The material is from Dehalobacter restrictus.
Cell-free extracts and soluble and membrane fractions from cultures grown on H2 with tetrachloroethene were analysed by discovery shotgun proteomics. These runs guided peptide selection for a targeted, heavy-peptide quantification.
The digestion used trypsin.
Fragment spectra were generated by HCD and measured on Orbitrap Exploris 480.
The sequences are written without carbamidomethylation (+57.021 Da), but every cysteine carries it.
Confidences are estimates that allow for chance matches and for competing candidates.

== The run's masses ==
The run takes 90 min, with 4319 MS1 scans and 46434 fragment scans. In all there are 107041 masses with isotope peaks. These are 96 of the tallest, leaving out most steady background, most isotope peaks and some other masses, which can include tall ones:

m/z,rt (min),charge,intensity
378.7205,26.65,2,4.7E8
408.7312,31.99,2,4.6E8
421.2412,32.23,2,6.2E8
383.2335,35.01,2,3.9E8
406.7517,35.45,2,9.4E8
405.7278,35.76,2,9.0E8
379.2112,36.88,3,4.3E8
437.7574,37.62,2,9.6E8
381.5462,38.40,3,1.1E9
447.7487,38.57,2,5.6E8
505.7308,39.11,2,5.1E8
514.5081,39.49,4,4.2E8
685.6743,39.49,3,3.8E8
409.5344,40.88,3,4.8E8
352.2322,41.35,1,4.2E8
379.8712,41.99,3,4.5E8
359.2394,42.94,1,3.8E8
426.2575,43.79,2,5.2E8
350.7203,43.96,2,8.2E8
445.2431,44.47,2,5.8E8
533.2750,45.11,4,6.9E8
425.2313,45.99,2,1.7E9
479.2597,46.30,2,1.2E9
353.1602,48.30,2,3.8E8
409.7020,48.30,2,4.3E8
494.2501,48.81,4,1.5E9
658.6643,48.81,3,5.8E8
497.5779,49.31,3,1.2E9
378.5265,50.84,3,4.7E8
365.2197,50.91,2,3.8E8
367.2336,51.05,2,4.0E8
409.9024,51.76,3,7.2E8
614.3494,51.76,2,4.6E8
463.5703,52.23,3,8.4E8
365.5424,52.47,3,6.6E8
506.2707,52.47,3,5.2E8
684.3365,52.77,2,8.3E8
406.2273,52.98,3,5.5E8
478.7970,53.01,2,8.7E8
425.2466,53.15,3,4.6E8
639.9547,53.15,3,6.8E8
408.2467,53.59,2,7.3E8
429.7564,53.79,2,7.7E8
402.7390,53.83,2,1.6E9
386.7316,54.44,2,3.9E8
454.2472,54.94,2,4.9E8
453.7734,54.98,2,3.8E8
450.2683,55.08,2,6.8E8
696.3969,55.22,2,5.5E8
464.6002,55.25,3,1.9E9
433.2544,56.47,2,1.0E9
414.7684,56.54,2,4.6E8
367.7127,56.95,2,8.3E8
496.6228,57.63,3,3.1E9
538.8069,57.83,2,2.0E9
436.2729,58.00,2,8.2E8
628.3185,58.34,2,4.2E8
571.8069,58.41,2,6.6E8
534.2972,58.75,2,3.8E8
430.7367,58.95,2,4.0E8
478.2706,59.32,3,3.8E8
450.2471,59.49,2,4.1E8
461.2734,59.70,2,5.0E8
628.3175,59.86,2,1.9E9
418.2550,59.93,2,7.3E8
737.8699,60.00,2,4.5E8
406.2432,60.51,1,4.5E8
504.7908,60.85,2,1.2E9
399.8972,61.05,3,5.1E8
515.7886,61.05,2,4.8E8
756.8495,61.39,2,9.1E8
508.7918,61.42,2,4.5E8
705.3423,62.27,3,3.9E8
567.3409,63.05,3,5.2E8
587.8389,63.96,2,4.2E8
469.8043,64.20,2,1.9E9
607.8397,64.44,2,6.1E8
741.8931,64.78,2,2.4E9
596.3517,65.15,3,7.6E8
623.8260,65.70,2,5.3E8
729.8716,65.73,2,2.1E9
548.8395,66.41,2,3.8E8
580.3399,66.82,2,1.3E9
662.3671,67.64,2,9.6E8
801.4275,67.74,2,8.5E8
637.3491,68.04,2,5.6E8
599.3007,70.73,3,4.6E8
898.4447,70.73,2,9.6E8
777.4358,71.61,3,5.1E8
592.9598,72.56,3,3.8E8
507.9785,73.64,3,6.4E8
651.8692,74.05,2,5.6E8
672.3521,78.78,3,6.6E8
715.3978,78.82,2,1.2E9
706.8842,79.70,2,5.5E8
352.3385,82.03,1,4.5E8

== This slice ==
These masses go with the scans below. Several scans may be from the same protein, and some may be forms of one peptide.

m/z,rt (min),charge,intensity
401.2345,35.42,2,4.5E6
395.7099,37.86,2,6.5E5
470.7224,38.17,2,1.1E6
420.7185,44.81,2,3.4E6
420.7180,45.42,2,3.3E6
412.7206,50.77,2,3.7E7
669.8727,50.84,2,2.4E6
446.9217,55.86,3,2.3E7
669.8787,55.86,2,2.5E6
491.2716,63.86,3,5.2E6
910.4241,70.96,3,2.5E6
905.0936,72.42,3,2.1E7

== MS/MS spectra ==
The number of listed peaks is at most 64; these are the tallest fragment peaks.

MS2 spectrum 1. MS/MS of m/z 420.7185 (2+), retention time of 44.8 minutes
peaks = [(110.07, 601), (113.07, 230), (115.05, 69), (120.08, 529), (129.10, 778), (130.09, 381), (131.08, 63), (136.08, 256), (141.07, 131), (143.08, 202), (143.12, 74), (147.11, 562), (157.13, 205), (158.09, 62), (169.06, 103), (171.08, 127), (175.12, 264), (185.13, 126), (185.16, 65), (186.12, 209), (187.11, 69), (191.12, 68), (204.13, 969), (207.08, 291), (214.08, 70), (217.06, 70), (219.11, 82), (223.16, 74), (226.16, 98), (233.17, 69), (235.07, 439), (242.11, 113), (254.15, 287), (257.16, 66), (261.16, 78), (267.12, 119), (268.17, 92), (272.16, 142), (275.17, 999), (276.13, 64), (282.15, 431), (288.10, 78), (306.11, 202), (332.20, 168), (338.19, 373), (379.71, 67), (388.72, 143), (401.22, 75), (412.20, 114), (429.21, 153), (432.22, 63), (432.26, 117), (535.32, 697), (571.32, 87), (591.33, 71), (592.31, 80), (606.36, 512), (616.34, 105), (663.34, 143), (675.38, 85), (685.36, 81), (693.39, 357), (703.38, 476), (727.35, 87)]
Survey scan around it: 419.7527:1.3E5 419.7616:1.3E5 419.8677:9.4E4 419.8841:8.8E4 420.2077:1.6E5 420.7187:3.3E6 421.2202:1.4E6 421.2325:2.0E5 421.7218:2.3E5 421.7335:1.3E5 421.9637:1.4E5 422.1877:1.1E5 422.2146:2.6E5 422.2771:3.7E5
What each peak is: y1 +K 147.11; y2 +G 204.13; y3 +A 275.17; y5 +IF 535.32; y5^2 268.17; y6 +A 606.36; y7 +S 693.39; b2 +M[Oxidation]S 235.07; b3 +A 306.11; y1-H2O 129.10; y1-NH3 130.09; y2-H2O 186.12; y2-NH3 187.11; y3-H2O 257.16; y7-H2O 675.38; y7-H2O^2 338.19; b2-CH4SO 171.08; b2-H2O 217.06; b3-CH4SO 242.11; b3-H2O 288.10; a2 207.08; parent-CH4SO^2 388.72; parent-NH3^2 412.20; int(AI-CO) 157.13; int(AI) 185.13; int(FA-CO) 191.12; int(FA) 219.11; int(IF-CO) 233.17; int(SAI-H2O) 254.15; int(IF) 261.16; int(SAI) 272.16; int(FAG) 276.13; int(AIF) 332.20; F immonium 120.08
Leading candidate: M[Oxidation]SAIFAGK
How sure: 0.50
Could also be: M[Oxidation]SALFAGK [0.50]

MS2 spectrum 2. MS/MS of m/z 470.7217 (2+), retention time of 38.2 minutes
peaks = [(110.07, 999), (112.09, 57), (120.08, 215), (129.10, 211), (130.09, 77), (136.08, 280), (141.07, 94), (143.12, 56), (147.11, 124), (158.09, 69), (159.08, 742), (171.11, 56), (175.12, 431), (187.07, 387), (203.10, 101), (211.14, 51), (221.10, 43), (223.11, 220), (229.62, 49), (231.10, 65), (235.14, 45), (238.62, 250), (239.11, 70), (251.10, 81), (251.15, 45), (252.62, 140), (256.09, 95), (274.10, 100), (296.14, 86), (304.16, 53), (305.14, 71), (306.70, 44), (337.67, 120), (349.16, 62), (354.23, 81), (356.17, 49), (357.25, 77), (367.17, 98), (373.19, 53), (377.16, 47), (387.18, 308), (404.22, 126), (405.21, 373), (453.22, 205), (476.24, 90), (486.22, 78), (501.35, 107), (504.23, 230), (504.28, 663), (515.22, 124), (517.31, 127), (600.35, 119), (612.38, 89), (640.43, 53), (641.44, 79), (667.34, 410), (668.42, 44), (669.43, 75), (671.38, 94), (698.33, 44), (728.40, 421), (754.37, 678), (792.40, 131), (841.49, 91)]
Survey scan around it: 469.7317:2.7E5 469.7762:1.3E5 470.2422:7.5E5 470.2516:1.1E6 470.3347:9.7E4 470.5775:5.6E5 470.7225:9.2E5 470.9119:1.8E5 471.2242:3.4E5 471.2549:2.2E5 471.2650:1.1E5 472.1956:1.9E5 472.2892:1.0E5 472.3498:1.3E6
What each peak is: y1 +R 175.12; y2 +E 304.16; y3 +T 405.21; y4 +V 504.28; y5 +Y 667.34; y6 +S 754.37; b2 +DA 187.07; b3 +S 274.10; y1-NH3 158.09; b3-H2O 256.09; a2 159.08; R-NH3 immonium 112.09; Y immonium 136.08
Leading candidate: DASYVTER
How sure: 0.99

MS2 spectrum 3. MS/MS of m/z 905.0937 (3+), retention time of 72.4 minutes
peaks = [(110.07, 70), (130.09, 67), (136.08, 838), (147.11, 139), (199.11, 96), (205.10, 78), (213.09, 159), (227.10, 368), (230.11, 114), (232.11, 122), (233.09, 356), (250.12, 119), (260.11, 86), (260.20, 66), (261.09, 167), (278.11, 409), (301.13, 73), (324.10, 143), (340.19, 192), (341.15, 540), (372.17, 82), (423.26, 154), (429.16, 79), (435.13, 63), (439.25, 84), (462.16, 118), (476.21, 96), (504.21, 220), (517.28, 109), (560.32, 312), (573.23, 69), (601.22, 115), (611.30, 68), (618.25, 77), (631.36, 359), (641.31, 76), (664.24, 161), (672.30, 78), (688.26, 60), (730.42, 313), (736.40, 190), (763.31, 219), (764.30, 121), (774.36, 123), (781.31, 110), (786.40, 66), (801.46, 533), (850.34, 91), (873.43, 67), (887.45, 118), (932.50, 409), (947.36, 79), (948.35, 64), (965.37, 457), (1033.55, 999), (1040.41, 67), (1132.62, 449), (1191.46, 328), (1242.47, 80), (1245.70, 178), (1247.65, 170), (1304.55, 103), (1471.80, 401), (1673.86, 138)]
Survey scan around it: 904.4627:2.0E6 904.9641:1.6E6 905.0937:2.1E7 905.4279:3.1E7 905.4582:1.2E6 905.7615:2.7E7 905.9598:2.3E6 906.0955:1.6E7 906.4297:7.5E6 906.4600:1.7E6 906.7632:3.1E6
What each peak is: y1 +K 147.11; y2 +L 260.20; y3 +Y 423.26; y4 +H 560.32; y5 +A 631.36; y6 +V 730.42; y7 +A 801.46; y8 +M 932.50; y9 +T 1033.55; y9^2 517.28; y10 +V 1132.62; y11 +L 1245.70; y13 +PE 1471.80; y13^2 736.40; y15 +SD 1673.86; b2 +YN 278.11; b5 +PDQ 618.25; b6 +Y 781.31; b8 +CV 1040.41; b10 +SD 1242.47; y1-NH3 130.09; b2-NH3 261.09; b5-NH3 601.22; b6-H2O 763.31; a2 250.12; int(PE-CO) 199.11; int(PD) 213.09; int(PE) 227.10; int(CV-CO) 232.11; int(CV) 260.11; int(HY) 301.13; int(YC) 324.10; int(PEL) 340.19; int(PDQ) 341.15; int(AHY) 372.17; int(SDPE) 429.16; int(PELV) 439.25; int(CVSD) 462.16; int(PDQY) 504.21; int(PDQYC) 664.24; H immonium 110.07; Y immonium 136.08
Leading candidate: YNPDQYCVSDPELVTMAVAHYLK
How sure: 0.99

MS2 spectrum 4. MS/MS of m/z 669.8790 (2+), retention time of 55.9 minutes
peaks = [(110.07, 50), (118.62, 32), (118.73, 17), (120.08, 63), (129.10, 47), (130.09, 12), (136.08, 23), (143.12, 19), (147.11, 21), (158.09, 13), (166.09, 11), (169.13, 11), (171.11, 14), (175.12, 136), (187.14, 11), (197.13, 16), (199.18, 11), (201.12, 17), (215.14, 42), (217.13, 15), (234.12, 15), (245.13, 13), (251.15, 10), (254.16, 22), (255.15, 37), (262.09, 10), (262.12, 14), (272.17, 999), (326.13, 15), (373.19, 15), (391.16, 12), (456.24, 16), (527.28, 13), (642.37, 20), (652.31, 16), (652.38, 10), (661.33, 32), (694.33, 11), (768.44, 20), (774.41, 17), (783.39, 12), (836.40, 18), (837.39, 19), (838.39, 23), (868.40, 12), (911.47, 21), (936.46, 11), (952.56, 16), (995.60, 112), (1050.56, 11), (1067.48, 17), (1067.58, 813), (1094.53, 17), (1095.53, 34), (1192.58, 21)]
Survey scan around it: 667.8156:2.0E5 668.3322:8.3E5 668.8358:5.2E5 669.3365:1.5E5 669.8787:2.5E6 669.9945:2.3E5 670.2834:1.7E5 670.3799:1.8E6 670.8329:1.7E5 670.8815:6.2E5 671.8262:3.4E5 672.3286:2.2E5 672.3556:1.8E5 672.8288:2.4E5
What each peak is: y1 +R 175.12; y2 +P 272.17; b2 +GL 171.11; b5 +ENL 527.28; b9 952.56; b10 +D 1067.58; y1-NH3 158.09; y2-H2O 254.16; y2-NH3 255.15; b10-NH3 1050.56; a2 143.12
Leading candidate: GLENLVIGRDPR
How sure: 0.90

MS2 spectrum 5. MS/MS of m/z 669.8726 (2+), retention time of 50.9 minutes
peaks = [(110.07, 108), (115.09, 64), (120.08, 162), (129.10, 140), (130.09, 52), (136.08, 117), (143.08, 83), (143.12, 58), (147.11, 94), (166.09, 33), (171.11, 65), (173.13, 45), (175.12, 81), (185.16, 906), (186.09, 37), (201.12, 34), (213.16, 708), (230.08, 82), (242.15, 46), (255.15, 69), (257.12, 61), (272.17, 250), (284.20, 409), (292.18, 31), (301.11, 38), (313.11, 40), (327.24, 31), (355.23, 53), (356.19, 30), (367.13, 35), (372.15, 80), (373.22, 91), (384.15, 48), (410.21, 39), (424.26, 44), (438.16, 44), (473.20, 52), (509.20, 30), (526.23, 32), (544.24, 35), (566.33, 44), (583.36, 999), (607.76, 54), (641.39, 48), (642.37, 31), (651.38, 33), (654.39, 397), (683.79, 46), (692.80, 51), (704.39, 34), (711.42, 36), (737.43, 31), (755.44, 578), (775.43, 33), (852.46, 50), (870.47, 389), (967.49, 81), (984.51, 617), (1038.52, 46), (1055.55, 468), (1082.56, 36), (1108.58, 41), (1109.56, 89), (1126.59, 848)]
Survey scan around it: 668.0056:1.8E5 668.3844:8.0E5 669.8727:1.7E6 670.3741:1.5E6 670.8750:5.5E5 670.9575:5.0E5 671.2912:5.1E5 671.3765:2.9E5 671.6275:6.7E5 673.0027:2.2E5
What each peak is: y1 +R 175.12; y2 +P 272.17; y3 +T 373.22; y5 +PL 583.36; y6 +A 654.39; y7 +T 755.44; y8 +D 870.47; y9 +N 984.51; y10 +A 1055.55; y11 +A 1126.59; b2 +LV 213.16; b3 +A 284.20; b4 +A 355.23; y2-NH3 255.15; y3-NH3 356.19; y5-NH3 566.33; y7-H2O 737.43; y8-H2O 852.46; y9-NH3 967.49; y10-NH3 1038.52; y11-H2O 1108.58; y11-NH3 1109.56; a2 185.16; a4 327.24; int(AA-CO) 115.09; int(AA) 143.08; int(VA-CO) 143.12; int(VA) 171.11; int(AN) 186.09; int(ND) 230.08; int(VAA) 242.15; int(AAN) 257.12; int(AND) 301.11; int(AAND) 372.15
Leading candidate: LVAANDTAPLTPR
How sure: 0.99

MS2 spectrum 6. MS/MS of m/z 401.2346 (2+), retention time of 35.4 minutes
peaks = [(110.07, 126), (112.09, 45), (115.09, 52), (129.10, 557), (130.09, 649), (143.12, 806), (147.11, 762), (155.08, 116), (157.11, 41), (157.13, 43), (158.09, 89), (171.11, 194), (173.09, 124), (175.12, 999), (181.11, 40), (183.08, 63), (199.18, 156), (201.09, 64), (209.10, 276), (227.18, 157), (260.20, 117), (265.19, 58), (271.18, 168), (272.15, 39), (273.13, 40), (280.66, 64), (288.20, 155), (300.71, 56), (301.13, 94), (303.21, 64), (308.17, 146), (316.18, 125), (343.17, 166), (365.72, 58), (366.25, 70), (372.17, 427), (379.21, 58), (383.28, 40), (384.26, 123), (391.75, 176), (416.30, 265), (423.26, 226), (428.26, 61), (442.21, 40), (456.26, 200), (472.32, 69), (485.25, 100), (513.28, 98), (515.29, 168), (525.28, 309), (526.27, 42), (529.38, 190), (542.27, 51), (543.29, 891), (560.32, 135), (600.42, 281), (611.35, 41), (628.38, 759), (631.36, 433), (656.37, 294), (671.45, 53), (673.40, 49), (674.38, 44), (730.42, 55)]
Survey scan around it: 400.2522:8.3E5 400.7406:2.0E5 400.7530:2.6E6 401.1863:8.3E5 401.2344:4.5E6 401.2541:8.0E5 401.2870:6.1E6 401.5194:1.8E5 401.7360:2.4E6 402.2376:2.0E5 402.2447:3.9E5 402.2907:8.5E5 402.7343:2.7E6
Against scan 3, the neutral mass is about 1911.80 Da lighter. Recurring here: that scan's y1, y2, y3, y4, y5 and y6.
What each peak is: y1 +K 147.11; y2 +L 260.20; y3 +Y 423.26; y4 +H 560.32; y4^2 280.66; y5 +A 631.36; y5^2 316.18; y6 +V 730.42; y6^2 365.72; b2 +AV 171.11; b4 +AH 379.21; y1-H2O 129.10; y1-NH3 130.09; y4-NH3 543.29; y4-NH3^2 272.15; a2 143.12; int(VAH) 308.17; int(AHY) 372.17; int(AHYL) 485.25; H immonium 110.07
Leading candidate: AVAHYLK
How sure: 0.99

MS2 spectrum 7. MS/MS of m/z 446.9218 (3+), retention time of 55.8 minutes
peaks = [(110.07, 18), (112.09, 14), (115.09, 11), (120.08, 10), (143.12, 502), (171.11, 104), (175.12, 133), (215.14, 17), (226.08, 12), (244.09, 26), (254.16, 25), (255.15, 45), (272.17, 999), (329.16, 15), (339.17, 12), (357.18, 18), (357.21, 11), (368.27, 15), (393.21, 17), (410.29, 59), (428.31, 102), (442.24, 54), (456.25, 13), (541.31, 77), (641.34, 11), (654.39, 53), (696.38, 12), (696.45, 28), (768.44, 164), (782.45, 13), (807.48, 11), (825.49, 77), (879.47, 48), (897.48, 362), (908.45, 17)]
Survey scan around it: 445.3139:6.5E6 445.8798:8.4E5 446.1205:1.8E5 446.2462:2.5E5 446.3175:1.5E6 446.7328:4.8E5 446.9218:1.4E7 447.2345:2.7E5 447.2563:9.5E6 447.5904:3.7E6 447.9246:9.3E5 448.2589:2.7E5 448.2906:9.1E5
The same neutral mass as scan 4, at another charge and at about the same time. The peaks in common include scan 4's b2, y1 and y2.
What each peak is: y1 +R 175.12; y2 +P 272.17; y6^2 357.21; b2 +GL 171.11; y2-H2O 254.16; y2-NH3 255.15; y6-NH3 696.38; a2 143.12; int(EN-H2O) 226.08; int(EN) 244.09; int(GRD) 329.16; int(LEN-H2O) 339.17; int(LEN) 357.18; int(IGRD) 442.24; int(ENLV) 456.25; R-NH3 immonium 112.09
Leading candidate: GLENLVIGRDPR
How sure: 0.90

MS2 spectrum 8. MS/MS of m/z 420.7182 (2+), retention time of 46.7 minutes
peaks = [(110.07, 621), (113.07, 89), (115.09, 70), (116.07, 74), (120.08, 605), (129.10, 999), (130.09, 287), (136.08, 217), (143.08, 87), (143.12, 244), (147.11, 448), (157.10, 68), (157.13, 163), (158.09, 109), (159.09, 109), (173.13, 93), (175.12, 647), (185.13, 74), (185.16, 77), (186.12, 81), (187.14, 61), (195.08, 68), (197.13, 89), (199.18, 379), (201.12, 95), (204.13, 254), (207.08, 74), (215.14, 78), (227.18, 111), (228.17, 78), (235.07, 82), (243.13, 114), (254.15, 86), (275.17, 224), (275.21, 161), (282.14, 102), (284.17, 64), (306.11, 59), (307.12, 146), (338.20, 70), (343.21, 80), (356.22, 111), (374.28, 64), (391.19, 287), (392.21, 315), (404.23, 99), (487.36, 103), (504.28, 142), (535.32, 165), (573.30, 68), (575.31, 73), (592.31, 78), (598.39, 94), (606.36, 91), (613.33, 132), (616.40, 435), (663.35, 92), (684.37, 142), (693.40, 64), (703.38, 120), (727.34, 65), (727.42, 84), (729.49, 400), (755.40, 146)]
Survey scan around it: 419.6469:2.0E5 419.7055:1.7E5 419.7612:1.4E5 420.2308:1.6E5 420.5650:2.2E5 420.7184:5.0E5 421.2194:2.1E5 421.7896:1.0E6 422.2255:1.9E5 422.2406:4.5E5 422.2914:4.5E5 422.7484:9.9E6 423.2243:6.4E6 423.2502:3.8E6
What each peak is: y1 +K 147.11; y2 +G 204.13; y3 +A 275.17; y5 +IF 535.32; y6 +A 606.36; y7 +S 693.40; b2 +M[Oxidation]S 235.07; b3 +A 306.11; y1-H2O 129.10; y1-NH3 130.09; y2-H2O 186.12; y4-H2O 404.23; y7-H2O^2 338.20; a2 207.08; F immonium 120.08
Leading candidate: M[Oxidation]SAIFAGK
How sure: 0.50
Could also be: M[Oxidation]SALFAGK [0.50]
Further peaks fit a co-eluting peptide: LDRVEAAITDR, 3+, precursor 420.23. Ions: y1 175.12; y3 391.19; y4 504.28; y5 575.31; b5 613.33; b6 684.37; b7 755.40

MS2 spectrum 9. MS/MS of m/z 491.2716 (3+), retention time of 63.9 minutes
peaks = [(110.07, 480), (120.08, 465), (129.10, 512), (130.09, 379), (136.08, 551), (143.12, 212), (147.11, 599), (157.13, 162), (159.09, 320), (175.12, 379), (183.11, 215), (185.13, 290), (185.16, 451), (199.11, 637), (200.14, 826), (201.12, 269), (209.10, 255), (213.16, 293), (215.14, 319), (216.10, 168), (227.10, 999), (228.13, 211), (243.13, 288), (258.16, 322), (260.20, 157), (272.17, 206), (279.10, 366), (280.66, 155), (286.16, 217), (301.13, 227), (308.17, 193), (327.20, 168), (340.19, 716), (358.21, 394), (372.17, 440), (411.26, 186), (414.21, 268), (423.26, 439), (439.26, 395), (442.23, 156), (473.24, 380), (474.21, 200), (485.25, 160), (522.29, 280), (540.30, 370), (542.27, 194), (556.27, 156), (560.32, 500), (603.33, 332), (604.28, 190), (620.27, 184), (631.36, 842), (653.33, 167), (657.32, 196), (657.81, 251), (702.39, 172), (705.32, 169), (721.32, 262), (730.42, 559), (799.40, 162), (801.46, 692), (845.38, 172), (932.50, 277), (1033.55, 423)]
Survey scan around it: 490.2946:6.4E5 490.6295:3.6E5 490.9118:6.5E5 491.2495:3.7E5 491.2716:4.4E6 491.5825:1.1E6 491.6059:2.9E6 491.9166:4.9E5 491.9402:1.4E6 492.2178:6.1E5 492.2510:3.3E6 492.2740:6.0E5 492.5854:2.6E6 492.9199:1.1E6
Compared with scan 6, this peptide measures about 670.34 Da heavier. The peaks in common include that scan's y1, y2, y3, y4, y4^2, y5 and y6.
What each peak is: y1 +K 147.11; y2 +L 260.20; y3 +Y 423.26; y4 +H 560.32; y4^2 280.66; y5 +A 631.36; y6 +V 730.42; y7 +A 801.46; y8 +M 932.50; y9 +T 1033.55; b2 +PE 227.10; b3 +L 340.19; b4 +V 439.26; b5 +T 540.30; y1-H2O 129.10; y1-NH3 130.09; b5-H2O 522.29; b6-H2O 653.33; a2 199.11; a4 411.26; int(VT-H2O) 183.11; int(LV-CO) 185.16; int(VT) 201.12; int(AH) 209.10; int(LV) 213.16; int(EL-CO) 215.14; int(EL) 243.13; int(HY) 301.13; int(VAH) 308.17; int(AHY) 372.17; int(HYL) 414.21; int(AHYL) 485.25; H immonium 110.07; Y immonium 136.08
Leading candidate: PELVTMAVAHYLK
How sure: 0.99

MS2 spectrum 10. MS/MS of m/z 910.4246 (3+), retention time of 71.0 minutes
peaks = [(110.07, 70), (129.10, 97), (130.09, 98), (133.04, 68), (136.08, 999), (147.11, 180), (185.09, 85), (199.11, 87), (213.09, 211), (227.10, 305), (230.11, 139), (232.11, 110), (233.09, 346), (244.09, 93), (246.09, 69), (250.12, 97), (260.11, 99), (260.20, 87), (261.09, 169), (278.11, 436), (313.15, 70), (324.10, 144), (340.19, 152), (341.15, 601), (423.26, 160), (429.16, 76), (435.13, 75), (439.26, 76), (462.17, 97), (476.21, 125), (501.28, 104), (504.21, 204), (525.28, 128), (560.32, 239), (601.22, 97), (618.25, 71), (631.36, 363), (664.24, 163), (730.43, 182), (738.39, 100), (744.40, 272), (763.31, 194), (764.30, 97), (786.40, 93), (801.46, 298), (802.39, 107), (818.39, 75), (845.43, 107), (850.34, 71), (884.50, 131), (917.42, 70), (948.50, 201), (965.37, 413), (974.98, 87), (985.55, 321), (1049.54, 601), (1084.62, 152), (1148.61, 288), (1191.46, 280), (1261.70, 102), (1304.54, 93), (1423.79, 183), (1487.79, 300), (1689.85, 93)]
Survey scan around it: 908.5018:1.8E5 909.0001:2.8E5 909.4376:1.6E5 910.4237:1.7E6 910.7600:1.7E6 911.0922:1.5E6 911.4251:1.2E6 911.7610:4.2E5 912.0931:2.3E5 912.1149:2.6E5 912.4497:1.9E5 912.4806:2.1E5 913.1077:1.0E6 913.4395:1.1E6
Relative to scan 3, this peptide measures about 15.99 Da heavier. Shared peaks include that scan's b5, y1, y2, y3, y4, y5, y6 and y7. Moved by the same mass, divided by the ion's charge: scan 3's y8 to 948.50, y9 to 1049.54, y9^2 to 525.28, y10 to 1148.61, y11 to 1261.70.
What each peak is: y1 +K 147.11; y2 +L 260.20; y3 +Y 423.26; y4 +H 560.32; y5 +A 631.36; y6 +V 730.43; y7 +A 801.46; y8 +M[Oxidation] 948.50; y9 +T 1049.54; y9^2 525.28; y10 +V 1148.61; y11 +L 1261.70; y13 +PE 1487.79; y13^2 744.40; y15 +SD 1689.85; y15^2 845.43; y17^2 +CV 974.98; b2 +YN 278.11; b5 +PDQ 618.25; y1-H2O 129.10; y1-NH3 130.09; y8-CH4SO 884.50; y9-CH4SO 985.55; y10-CH4SO 1084.62; y13-CH4SO 1423.79; b2-NH3 261.09; b5-NH3 601.22; b6-H2O 763.31; a2 250.12; int(PD-CO) 185.09; int(PE-CO) 199.11; int(PD) 213.09; int(PE) 227.10; int(CV-CO) 232.11; int(DQ) 244.09; int(CV) 260.11; int(YC) 324.10; int(PEL) 340.19; int(PDQ) 341.15; int(SDPE) 429.16; int(PELV) 439.26; int(CVSD) 462.17; int(PDQY) 504.21; int(PDQYC) 664.24; H immonium 110.07; C(cam) immonium 133.04; Y immonium 136.08
Leading candidate: YNPDQYCVSDPELVTM[Oxidation]AVAHYLK
How sure: 0.99

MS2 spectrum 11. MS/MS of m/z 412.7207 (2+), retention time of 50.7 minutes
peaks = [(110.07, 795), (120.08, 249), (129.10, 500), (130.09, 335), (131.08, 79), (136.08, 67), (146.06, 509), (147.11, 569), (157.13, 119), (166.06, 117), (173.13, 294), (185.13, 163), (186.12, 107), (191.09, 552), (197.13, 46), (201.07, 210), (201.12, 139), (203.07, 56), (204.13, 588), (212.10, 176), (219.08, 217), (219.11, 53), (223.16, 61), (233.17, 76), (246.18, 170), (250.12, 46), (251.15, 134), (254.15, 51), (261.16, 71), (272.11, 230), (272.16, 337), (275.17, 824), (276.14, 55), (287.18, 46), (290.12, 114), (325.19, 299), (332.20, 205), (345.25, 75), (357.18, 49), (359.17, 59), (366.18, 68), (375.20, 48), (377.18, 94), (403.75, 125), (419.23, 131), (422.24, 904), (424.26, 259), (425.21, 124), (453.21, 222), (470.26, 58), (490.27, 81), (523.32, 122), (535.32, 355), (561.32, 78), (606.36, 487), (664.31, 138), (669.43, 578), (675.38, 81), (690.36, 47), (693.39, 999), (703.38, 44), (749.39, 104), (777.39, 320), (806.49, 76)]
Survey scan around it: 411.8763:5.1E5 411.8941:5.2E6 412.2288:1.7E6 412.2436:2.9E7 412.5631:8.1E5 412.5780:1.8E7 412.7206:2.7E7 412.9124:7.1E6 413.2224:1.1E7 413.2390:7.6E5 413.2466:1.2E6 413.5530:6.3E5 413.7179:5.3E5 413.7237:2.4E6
What each peak is: y1 +K 147.11; y2 +G 204.13; y3 +A 275.17; y4 +F 422.24; y5 +I 535.32; y6 +A 606.36; y7 +S 693.39; b2 +MS 219.08; b3 +A 290.12; y1-H2O 129.10; y1-NH3 130.09; y2-H2O 186.12; y7-H2O 675.38; b2-H2O 201.07; b3-H2O 272.11; a2 191.09; int(AI-CO) 157.13; int(AI) 185.13; int(FA) 219.11; int(IF-CO) 233.17; int(SAI-H2O) 254.15; int(IF) 261.16; int(SAI) 272.16; int(FAG) 276.14; int(AIF) 332.20; int(SAIF) 419.23; F immonium 120.08
Leading candidate: MSAIFAGK
How sure: 0.50
Could also be: MSALFAGK [0.50]
Further peaks fit a co-eluting peptide: LSDIHPNIVVK, 3+, precursor 412.24. Ions: b2 201.12; y2 246.18; y3 345.25; y6 669.43; b7 777.39; y7 806.49

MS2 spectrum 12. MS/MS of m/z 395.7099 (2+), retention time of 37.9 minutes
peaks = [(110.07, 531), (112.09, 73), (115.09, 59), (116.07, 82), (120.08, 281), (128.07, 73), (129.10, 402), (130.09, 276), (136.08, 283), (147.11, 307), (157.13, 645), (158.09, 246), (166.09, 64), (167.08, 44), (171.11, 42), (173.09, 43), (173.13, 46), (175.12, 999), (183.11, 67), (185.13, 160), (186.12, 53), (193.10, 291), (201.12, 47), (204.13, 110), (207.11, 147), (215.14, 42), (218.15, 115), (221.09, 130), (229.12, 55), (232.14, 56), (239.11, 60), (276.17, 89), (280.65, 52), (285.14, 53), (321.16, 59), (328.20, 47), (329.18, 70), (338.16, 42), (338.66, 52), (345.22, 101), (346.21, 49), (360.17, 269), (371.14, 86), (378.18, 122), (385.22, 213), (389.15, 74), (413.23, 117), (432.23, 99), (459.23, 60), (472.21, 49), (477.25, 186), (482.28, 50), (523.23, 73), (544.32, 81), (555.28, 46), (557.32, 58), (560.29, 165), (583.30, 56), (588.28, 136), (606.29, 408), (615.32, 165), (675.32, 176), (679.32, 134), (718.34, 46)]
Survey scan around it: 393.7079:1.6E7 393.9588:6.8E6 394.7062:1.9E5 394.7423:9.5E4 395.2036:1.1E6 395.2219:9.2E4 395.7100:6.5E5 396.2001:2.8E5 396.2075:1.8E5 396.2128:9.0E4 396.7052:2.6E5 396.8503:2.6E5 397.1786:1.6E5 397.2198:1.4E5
What each peak is: y1 +K 147.11; y2 +A 218.15; y3 +Q 346.21; y4 +M 477.25; y5 +E 606.29; b2 +AL 185.13; y1-H2O 129.10; y1-NH3 130.09; y2-NH3 201.12; y3-H2O 328.20; y3-NH3 329.18; y5-H2O 588.28; a2 157.13; int(EMQ-H2O) 371.14; int(EMQ) 389.15
Leading candidate: ALEMQAK
How sure: 0.99

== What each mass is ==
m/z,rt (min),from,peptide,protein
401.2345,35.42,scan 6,AVAHYLK,Nickel-dependent hydrogenase large subunit (A0A857DEJ3)
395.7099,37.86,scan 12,ALEMQAK,Nickel-dependent hydrogenase large subunit (A0A857DEJ3)
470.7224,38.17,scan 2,DASYVTER,Nickel-dependent hydrogenase large subunit (A0A857DEJ3)
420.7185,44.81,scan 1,M[Oxidation]SAIFAGK (I or L uncertain),Nickel-dependent hydrogenase large subunit (A0A857DEJ3)
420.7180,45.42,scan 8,M[Oxidation]SAIFAGK (I or L uncertain),Nickel-dependent hydrogenase large subunit (A0A857DEJ3)
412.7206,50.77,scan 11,MSAIFAGK (I or L uncertain),Nickel-dependent hydrogenase large subunit (A0A857DEJ3)
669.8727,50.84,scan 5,LVAANDTAPLTPR,Nickel-dependent hydrogenase large subunit (A0A857DEJ3)
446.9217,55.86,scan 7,GLENLVIGRDPR,Nickel-dependent hydrogenase large subunit (A0A857DEJ3)
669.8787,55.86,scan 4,GLENLVIGRDPR,Nickel-dependent hydrogenase large subunit (A0A857DEJ3)
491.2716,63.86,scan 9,PELVTMAVAHYLK,Nickel-dependent hydrogenase large subunit (A0A857DEJ3)
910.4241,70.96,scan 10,YNPDQYCVSDPELVTM[Oxidation]AVAHYLK,Nickel-dependent hydrogenase large subunit (A0A857DEJ3)
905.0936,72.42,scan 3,YNPDQYCVSDPELVTMAVAHYLK,Nickel-dependent hydrogenase large subunit (A0A857DEJ3)

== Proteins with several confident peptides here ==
- Scans 1, 2, 3, 4, 5, 6, 7, 8, 9, 10, 11 and 12: 8 peptides of Nickel-dependent hydrogenase large subunit (GQ588_03000, A0A857DEJ3). These scans cover residues 41-60, 143-185 and 189-196 of its 521 residues.